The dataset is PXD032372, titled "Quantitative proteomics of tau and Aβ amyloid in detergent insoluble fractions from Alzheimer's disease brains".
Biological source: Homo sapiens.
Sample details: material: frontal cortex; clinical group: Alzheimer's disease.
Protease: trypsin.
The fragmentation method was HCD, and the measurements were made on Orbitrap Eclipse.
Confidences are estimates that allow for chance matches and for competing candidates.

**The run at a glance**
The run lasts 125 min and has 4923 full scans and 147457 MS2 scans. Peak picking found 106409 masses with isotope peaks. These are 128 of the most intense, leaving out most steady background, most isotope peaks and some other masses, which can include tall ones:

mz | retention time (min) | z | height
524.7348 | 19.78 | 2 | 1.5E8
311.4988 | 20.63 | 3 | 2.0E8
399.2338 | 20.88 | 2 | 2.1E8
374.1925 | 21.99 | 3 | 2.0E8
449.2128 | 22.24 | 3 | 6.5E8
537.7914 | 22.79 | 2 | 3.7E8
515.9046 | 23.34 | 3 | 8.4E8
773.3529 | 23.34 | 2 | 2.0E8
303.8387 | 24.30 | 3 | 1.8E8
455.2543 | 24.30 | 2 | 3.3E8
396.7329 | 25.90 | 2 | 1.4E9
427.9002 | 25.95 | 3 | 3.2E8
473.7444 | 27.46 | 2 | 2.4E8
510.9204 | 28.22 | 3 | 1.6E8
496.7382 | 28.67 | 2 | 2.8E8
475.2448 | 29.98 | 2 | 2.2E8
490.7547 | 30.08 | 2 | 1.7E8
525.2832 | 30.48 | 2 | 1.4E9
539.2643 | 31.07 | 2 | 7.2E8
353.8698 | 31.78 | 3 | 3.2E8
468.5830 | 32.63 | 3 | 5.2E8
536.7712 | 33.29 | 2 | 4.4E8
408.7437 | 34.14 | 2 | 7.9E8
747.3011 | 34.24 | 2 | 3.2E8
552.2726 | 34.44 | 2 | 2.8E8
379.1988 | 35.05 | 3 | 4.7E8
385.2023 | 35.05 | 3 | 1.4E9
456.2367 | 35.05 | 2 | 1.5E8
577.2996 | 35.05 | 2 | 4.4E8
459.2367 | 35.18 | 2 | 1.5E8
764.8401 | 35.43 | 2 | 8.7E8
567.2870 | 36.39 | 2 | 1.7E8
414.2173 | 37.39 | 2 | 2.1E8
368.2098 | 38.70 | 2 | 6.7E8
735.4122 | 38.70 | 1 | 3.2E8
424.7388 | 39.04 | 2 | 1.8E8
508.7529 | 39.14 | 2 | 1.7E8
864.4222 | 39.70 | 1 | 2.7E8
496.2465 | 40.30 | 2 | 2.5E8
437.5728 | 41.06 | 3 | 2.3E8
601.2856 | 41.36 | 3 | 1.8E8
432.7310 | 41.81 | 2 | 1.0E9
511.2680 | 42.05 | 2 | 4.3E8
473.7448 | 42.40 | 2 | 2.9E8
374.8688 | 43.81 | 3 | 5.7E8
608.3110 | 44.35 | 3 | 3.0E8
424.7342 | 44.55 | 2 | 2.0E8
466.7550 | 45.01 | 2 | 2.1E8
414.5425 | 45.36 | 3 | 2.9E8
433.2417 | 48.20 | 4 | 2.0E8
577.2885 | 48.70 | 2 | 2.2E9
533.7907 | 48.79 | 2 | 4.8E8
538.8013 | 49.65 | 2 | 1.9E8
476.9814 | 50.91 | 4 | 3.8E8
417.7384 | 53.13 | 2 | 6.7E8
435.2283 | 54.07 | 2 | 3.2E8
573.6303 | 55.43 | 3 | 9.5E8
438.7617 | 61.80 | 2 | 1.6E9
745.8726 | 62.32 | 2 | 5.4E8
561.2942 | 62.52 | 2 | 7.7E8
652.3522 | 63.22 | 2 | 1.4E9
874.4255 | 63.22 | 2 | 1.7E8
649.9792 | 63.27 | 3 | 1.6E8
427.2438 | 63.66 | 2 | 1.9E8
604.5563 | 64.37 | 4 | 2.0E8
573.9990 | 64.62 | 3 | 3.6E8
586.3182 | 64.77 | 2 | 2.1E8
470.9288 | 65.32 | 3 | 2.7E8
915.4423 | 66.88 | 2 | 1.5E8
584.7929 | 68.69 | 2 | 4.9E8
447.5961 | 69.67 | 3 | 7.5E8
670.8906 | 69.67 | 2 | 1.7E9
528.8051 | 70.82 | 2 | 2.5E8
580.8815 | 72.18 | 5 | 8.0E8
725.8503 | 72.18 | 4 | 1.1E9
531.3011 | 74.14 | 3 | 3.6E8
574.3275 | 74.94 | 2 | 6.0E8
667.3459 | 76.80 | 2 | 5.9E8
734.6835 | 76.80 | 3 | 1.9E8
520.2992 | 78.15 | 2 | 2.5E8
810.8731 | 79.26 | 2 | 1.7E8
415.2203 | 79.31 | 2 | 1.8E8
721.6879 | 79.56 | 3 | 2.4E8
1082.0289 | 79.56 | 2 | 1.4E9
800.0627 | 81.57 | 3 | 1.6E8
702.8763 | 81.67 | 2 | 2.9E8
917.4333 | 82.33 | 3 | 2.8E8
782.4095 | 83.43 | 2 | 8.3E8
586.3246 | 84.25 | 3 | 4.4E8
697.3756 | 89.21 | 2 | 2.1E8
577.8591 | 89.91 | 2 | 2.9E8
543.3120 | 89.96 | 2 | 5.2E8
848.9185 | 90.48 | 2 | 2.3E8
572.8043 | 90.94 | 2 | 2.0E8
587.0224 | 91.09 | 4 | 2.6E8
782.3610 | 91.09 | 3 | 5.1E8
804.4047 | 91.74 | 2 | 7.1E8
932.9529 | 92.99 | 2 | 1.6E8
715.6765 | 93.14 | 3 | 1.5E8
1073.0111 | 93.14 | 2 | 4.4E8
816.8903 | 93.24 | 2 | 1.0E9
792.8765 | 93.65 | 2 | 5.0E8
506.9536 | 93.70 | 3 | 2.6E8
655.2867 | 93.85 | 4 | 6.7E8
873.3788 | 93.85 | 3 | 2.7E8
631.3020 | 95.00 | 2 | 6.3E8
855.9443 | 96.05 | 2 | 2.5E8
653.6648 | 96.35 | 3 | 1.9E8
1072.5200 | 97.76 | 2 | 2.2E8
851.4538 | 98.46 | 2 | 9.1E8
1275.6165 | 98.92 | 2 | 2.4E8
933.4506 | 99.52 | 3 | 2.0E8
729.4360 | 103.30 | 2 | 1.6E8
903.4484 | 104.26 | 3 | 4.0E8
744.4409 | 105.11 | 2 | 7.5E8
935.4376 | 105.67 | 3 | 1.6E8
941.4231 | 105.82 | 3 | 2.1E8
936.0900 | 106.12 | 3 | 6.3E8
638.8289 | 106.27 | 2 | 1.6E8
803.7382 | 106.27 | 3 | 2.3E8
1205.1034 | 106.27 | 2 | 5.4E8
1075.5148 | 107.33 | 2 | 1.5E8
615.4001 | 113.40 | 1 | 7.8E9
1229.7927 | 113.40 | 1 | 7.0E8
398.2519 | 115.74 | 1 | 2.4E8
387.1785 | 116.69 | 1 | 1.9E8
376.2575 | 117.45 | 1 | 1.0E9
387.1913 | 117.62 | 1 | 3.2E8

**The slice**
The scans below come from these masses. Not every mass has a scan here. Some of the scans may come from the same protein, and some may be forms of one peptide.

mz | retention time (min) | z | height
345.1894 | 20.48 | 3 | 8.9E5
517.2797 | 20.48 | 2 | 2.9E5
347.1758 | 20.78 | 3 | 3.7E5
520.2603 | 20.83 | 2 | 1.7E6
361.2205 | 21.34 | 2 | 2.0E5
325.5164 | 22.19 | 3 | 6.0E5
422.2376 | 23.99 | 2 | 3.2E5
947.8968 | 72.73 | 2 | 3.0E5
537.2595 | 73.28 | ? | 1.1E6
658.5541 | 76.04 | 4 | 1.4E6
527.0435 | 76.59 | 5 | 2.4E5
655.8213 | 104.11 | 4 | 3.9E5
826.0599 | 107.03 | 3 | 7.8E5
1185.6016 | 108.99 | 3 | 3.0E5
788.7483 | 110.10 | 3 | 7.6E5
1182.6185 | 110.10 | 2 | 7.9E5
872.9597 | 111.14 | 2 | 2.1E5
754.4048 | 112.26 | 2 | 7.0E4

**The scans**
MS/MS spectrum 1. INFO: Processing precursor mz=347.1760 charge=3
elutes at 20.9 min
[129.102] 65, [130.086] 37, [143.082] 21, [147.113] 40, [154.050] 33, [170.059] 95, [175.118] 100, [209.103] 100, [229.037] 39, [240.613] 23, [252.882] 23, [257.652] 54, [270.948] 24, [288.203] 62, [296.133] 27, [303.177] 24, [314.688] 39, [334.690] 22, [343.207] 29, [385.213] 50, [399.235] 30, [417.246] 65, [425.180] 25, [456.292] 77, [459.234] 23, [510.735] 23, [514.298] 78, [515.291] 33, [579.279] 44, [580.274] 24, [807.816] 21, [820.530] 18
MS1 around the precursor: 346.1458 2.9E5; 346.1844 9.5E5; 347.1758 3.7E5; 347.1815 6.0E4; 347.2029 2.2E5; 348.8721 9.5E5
Leading candidate: AHSETPEIR
Probability: 99%
Lower-ranked matches: none found
Ion assignments: y1 (175.118); b2 (209.103); y4 2+ (257.652); y2 (288.203); b3 (296.133); y3-H2O (399.235); y3 (417.246); b4 (425.180); y4 (514.298)

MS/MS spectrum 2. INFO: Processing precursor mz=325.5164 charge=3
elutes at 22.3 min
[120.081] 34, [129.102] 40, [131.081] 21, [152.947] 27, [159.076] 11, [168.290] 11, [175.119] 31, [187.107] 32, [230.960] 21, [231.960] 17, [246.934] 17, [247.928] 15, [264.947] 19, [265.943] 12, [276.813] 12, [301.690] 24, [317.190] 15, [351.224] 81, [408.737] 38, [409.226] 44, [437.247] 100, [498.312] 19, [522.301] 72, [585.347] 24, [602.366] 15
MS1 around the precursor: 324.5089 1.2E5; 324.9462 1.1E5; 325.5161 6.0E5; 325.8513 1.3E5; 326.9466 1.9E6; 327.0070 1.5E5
Leading candidate: TGDVSALRR
Probability: 99%
Lower-ranked matches: none found
Ion assignments: a2 (131.081); b2 (159.076); y1 (175.119); int VS (187.107); y5 2+ (301.690); y6 2+ (351.224); y7 2+ (408.737); y8 2+ (437.247); y4-NH3 (498.312); y5-NH3 (585.347)

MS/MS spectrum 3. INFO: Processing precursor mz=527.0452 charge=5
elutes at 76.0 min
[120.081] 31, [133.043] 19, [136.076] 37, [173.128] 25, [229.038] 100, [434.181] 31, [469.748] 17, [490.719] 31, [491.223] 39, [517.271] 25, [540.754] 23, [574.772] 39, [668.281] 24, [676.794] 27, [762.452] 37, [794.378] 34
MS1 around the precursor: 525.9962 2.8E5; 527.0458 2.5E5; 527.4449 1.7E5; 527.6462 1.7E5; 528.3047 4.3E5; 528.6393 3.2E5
Leading candidate: GIHFC(cam)HDLVSLC(cam)NFHNYDNLR
Probability: 90%
Lower-ranked matches: none found
Ion assignments: imm. F (120.081); imm. C(cam) (133.043); imm. Y (136.076); b7 2+ (434.181); b8 2+ (490.719); y4 (517.271); b10-H2O 2+ (574.772); y10-NH3 2+ (668.281); y10 2+ (676.794); y6 (794.378)

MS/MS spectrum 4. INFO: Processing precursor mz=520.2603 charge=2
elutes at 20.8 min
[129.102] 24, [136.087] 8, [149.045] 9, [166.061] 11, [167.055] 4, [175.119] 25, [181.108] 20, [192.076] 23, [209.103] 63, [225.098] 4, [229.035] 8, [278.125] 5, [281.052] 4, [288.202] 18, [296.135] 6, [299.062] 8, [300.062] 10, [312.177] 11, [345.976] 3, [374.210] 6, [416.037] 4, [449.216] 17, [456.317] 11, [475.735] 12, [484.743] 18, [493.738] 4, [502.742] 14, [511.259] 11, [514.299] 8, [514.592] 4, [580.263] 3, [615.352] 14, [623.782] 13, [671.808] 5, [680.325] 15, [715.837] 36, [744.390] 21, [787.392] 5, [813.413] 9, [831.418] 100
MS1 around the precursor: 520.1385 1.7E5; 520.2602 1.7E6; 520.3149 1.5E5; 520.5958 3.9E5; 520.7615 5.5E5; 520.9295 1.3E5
The same neutral mass as scan 1, at another charge and at about the same time. Recurring here: scan 1's b2, b3, y1, y2 and y4.
Leading candidate: AHSETPEIR
Probability: 99%
Lower-ranked matches: none found
Ion assignments: y1 (175.119); a2 (181.108); b2 (209.103); int HS (225.098); b3-H2O (278.125); y2 (288.202); b3 (296.135); y8-H2O 2+ (475.735); y8 2+ (484.743); precursor-H2O 2+ (511.259); y4 (514.299); y5 (615.352); y6 (744.390); y7-H2O (813.413); y7 (831.418)

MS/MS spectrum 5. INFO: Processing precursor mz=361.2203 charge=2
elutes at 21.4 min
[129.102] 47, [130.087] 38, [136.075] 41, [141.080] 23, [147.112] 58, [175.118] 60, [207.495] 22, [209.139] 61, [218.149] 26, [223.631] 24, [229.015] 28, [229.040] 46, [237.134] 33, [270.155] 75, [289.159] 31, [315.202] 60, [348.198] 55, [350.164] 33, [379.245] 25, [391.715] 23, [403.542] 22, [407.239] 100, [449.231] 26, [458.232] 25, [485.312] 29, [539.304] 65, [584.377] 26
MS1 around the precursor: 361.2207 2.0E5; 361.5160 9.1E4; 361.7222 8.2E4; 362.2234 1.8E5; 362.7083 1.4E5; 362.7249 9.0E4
Leading candidate: HVGLPAK
Probability: 98%
Lower-ranked matches: none found
Ion assignments: y1-H2O (129.102); y1-NH3 (130.087); y1 (147.112); a2 (209.139); y2 (218.149); b2 (237.134); y3 (315.202); a4 (379.245); b4 (407.239); y5 (485.312); y6 (584.377)

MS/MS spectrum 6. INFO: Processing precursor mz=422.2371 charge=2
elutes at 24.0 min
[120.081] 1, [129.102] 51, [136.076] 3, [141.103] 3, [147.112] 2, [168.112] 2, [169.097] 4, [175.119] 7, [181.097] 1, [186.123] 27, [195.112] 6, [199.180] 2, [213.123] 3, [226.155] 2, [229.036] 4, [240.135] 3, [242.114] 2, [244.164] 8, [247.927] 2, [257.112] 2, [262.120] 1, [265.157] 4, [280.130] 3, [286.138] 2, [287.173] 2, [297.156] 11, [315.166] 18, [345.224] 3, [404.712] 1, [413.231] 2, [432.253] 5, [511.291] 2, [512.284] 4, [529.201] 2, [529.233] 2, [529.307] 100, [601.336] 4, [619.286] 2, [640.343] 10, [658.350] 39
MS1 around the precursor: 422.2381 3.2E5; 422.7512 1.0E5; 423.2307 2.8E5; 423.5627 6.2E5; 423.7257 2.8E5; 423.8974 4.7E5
Leading candidate: GKEPSGLR
Probability: 99%
Lower-ranked matches: none found
Ion assignments: b2-H2O (168.112); b2-NH3 (169.097); y1 (175.119); b2 (186.123); int PSG (242.114); y5 2+ (265.157); a3 (287.173); b3-H2O (297.156); b3 (315.166); y3 (345.224); precursor-H2O 2+ (413.231); y4 (432.253); y5-NH3 (512.284); y5 (529.307); y6-H2O (640.343); y6 (658.350)

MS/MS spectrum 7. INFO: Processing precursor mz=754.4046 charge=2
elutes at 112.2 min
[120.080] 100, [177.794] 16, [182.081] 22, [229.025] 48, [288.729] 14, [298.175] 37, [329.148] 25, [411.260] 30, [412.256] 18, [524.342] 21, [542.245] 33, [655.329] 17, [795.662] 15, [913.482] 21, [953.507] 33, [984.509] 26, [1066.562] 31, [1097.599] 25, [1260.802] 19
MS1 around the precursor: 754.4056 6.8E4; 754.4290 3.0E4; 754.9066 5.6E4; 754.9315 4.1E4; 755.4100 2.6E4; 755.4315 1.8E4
Leading candidate: QGLLPSLEDLLFY
Probability: 90%
Lower-ranked matches: none found
Ion assignments: imm. F (120.080); y1 (182.081); int LPS (298.175); y2 (329.148); int LLPS (411.260); b4 (412.256); int PSLED (542.245); int PSLEDL (655.329); b9 (953.507); b10 (1066.562)

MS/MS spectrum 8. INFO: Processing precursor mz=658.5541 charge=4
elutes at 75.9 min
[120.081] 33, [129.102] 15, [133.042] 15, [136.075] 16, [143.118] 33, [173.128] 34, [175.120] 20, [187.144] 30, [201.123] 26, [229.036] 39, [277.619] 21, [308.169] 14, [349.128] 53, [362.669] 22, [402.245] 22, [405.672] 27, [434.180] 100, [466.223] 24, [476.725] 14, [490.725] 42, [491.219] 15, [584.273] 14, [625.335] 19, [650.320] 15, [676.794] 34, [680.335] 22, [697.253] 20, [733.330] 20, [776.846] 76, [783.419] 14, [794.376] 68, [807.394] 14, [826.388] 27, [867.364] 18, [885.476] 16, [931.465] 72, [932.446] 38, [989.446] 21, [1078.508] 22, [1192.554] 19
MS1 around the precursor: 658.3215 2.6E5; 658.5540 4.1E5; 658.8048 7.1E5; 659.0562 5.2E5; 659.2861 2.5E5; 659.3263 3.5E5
The same neutral mass as scan 3, in a different charge state and at about the same time. The peaks in common include that scan's b7 2+, b8 2+, y6 and y10 2+.
Leading candidate: GIHFC(cam)HDLVSLC(cam)NFHNYDNLR
Probability: 99%
Lower-ranked matches: none found
Ion assignments: imm. F (120.081); imm. C(cam) (133.042); imm. Y (136.075); a2 (143.118); int SL-CO (173.128); y1 (175.120); int SL (201.123); b3 (308.169); y3 (402.245); b7 2+ (434.180); y7 2+ (466.223); b8 2+ (490.725); y10 2+ (676.794); y5 (680.335); y11 2+ (733.330); y12 2+ (776.846); y6 (794.376); y13 2+ (826.388); b7 (867.364); y8 (1078.508); y9 (1192.554)

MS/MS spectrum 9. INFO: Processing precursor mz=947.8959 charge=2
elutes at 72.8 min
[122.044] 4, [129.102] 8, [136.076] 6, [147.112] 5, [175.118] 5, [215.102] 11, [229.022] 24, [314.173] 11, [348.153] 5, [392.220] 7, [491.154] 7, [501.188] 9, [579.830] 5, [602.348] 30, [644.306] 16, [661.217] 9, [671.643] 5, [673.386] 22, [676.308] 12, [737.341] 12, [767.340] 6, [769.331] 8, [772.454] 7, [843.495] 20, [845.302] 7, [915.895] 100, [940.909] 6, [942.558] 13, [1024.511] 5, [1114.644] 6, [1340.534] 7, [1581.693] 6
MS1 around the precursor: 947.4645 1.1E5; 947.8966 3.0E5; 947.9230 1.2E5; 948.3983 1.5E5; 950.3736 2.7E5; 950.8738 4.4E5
Leading candidate: unassigned

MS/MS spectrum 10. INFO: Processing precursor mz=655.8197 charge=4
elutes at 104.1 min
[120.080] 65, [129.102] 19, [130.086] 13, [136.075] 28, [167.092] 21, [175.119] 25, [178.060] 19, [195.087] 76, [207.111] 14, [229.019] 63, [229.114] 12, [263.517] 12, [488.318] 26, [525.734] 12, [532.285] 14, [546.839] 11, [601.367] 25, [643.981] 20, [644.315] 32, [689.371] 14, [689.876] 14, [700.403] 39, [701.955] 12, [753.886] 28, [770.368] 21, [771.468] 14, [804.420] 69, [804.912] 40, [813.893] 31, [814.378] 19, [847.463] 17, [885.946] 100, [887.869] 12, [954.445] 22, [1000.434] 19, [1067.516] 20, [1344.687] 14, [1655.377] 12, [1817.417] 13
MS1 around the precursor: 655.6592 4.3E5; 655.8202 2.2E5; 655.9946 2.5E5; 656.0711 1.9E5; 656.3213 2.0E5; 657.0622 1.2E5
Leading candidate: KFVIPDFM(ox)SFTSHIDELYESAK
Probability: 90%
Lower-ranked matches: none found
Ion assignments: imm. F (120.080); y1-H2O (129.102); y1-NH3 (130.086); imm. Y (136.075); b4 (488.318); b6 (700.403); y13 2+ (770.368); y14 2+ (813.893); b7 (847.463); y8 (954.445); y9 (1067.516)

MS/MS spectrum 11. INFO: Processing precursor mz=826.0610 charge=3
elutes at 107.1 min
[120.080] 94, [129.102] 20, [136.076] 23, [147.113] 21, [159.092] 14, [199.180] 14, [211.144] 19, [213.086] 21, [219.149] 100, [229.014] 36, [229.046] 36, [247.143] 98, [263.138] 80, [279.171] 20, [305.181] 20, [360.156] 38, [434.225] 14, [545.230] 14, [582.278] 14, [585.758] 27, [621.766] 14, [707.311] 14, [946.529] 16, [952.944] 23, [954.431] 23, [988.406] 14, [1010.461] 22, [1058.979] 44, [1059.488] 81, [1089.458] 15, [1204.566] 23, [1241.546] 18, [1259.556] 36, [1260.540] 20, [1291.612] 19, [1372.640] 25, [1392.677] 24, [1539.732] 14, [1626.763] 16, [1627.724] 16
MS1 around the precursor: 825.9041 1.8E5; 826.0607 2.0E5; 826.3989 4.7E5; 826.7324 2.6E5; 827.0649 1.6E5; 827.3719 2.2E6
Leading candidate: FVIPDFMSFTSHIDELYESAK
Probability: 99%
Lower-ranked matches: none found
Ion assignments: imm. F (120.080); y1-H2O (129.102); imm. Y (136.076); y1 (147.113); int IP (211.144); int PD (213.086); a2 (219.149); b2 (247.143); y3 (305.181); int PDF (360.156); y4 (434.225); y16 2+ (952.944); y8 (954.431); y17 2+ (1010.461); y18 2+ (1058.979); y18 2+ isotope (1059.488); y10 (1204.566); y11 (1291.612); y12 (1392.677); y13 (1539.732); y14 (1626.763)

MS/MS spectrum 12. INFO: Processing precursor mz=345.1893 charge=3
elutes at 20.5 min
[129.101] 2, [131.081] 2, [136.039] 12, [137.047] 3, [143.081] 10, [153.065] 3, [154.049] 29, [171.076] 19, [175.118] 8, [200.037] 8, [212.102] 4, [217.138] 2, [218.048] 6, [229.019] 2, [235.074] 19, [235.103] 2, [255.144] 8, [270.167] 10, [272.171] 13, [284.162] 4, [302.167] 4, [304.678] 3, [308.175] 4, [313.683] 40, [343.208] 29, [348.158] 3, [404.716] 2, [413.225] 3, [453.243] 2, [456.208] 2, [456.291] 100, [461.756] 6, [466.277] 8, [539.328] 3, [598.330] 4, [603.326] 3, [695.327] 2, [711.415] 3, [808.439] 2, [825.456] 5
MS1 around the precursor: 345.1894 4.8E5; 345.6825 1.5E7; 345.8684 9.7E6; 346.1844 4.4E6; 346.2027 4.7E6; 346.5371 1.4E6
Leading candidate: KPLYHYGR
Probability: 90%
Lower-ranked matches: none found
Ion assignments: y1 (175.118); y6 2+ (404.716); y7 2+ (453.243); y5 (695.327)

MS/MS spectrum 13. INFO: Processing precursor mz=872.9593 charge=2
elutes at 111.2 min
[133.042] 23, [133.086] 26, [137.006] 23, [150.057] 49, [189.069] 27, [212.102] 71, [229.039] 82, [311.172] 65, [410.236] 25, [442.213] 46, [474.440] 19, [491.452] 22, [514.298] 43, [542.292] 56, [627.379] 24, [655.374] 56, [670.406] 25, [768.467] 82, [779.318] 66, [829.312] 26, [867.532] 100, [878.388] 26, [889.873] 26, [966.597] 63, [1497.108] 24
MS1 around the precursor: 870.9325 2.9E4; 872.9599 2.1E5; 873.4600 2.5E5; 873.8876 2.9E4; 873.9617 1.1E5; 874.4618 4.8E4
Leading candidate: SGVAGGILLVVPNVMGMM
Probability: 90%
Lower-ranked matches: none found
Ion assignments: y1 (150.057); int MG (189.069); int PN (212.102); int VPN (311.172); int VVPN (410.236); int PNVM (442.213); a7 (514.298); b7 (542.292); a8 (627.379); b8 (655.374); b9 (768.467); y7 (779.318); b10 (867.532); y8 (878.388); b11 (966.597)

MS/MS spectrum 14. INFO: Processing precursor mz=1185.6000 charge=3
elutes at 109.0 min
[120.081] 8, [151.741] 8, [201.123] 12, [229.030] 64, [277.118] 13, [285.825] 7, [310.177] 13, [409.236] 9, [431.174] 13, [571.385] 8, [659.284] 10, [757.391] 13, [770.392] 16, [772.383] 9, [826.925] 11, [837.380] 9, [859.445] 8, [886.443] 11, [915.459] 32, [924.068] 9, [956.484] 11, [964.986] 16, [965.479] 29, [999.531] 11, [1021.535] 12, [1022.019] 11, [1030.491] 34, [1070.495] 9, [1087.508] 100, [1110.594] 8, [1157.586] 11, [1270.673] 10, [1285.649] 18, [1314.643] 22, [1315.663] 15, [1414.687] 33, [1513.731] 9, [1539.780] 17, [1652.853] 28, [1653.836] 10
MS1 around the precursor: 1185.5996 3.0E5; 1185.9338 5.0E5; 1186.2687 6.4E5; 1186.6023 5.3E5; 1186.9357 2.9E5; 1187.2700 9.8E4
Leading candidate: SLDDIDLSALRDPAGIFELVEVVGN(deam)GTYGQVYK
Probability: 98%
Lower-ranked matches: none found
Ion assignments: imm. F (120.081); b2 (201.123); int FE (277.118); y2 (310.177); y3 (409.236); b4 (431.174); b6 (659.284); y6 (757.391); b15 2+ (770.392); b7 (772.383); b16 2+ (826.925); y8 (915.459); b18-NH3 2+ (956.484); b18 2+ (964.986); y18-H2O 2+ (999.531); b19 2+ (1021.535); y9 (1030.491); y10-NH3 (1070.495); y10 (1087.508); y12 (1285.649); b12 (1314.643); y13 (1414.687); y14 (1513.731); b15 (1539.780); b16 (1652.853)

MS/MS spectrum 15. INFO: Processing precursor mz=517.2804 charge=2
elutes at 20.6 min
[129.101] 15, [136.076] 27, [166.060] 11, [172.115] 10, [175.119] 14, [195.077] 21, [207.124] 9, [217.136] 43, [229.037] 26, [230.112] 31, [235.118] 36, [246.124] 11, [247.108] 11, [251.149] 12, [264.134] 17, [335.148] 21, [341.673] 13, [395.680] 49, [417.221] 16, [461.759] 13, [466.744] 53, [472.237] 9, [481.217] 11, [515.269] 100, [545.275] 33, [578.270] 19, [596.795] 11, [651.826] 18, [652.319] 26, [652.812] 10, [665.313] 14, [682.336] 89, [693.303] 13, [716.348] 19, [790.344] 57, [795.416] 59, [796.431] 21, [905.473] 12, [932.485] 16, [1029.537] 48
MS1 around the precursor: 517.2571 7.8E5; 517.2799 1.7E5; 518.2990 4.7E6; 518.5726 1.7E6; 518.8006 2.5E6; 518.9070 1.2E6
Leading candidate: KPLYHYGR
Probability: 90%
Lower-ranked matches: none found
Ion assignments: imm. Y (136.076); y1 (175.119); y7 (905.473)

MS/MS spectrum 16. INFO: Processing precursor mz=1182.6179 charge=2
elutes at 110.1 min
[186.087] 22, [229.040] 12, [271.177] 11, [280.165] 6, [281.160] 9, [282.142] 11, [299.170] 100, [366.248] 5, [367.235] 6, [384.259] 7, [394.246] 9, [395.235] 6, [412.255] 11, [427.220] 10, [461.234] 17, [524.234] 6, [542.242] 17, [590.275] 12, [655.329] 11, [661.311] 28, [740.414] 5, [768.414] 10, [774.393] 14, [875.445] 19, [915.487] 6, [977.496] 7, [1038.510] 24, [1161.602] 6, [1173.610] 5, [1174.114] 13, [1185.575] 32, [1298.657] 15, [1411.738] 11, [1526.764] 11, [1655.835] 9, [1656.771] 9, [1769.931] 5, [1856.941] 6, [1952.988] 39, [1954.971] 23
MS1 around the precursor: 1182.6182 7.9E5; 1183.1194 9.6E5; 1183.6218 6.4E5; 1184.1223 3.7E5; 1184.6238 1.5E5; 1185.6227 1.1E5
Against scan 7, the neutral mass is about 856.43 Da heavier. Recurring here: that scan's b4. Moved by the same mass: that scan's y1 to 1038.510 (y9 here), y2 to 1185.575 (y10 here).
Leading candidate: QGLLPSLEDLLFYTIAEGQEK
Probability: 99%
Lower-ranked matches: none found
Ion assignments: b2 (186.087); a3 (271.177); b3-H2O (281.160); b3-NH3 (282.142); b3 (299.170); a4 (384.259); b4-H2O (394.246); b4-NH3 (395.235); b4 (412.255); int PSLE (427.220); y4 (461.234); int PSLED (542.242); y5 (590.275); int PSLEDL (655.329); y6 (661.311); y7 (774.393); y8 (875.445); y9 (1038.510); precursor-H2O 2+ (1173.610); precursor-NH3 2+ (1174.114); y10 (1185.575); y11 (1298.657); y12 (1411.738); y13 (1526.764); y14 (1655.835); y17 (1952.988)

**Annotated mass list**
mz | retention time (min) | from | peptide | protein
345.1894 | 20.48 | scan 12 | KPLYHYGR | MINK1
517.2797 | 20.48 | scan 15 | KPLYHYGR | MINK1
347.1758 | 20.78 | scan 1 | AHSETPEIR | MINK1
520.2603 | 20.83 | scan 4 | AHSETPEIR | MINK1
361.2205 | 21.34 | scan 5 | HVGLPAK | GLS (or a close relative)
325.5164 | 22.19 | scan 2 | TGDVSALRR | GLS
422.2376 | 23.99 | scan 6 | GKEPSGLR | GLS (or a close relative)
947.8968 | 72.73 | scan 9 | unknown | -
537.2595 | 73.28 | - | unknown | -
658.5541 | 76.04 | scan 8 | GIHFC(cam)HDLVSLC(cam)NFHNYDNLR | GLS
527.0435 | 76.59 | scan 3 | GIHFC(cam)HDLVSLC(cam)NFHNYDNLR | GLS
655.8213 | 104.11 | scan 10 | KFVIPDFM(ox)SFTSHIDELYESAK | GLS
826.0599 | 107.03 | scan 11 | FVIPDFMSFTSHIDELYESAK | GLS
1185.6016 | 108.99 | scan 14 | SLDDIDLSALRDPAGIFELVEVVGN(deam)GTYGQVYK | MINK1
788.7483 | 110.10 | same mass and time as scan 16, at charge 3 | QGLLPSLEDLLFYTIAEGQEK | GLS
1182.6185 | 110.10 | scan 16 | QGLLPSLEDLLFYTIAEGQEK | GLS
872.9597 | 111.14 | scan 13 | SGVAGGILLVVPNVMGMM | GLS
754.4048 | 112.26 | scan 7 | QGLLPSLEDLLFY | GLS

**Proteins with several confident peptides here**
- Scans 1, 4, 12, 14 and 15: 3 peptides of Misshapen-like kinase 1 (MINK1, Q8N4C8). These scans cover residues 9-41, 502-509 and 1004-1012 of its 1332 residues.
- Scans 2, 3, 5, 6, 7, 8, 10, 11, 13 and 16: 9 peptides of Glutaminase kidney isoform, mitochondrial (GLS, O94925). These scans cover residues 133-153, 218-239, 310-317, 475-499, 514-534 and 563-571 of its 669 residues. 2 of the peptides could also come from a close relative.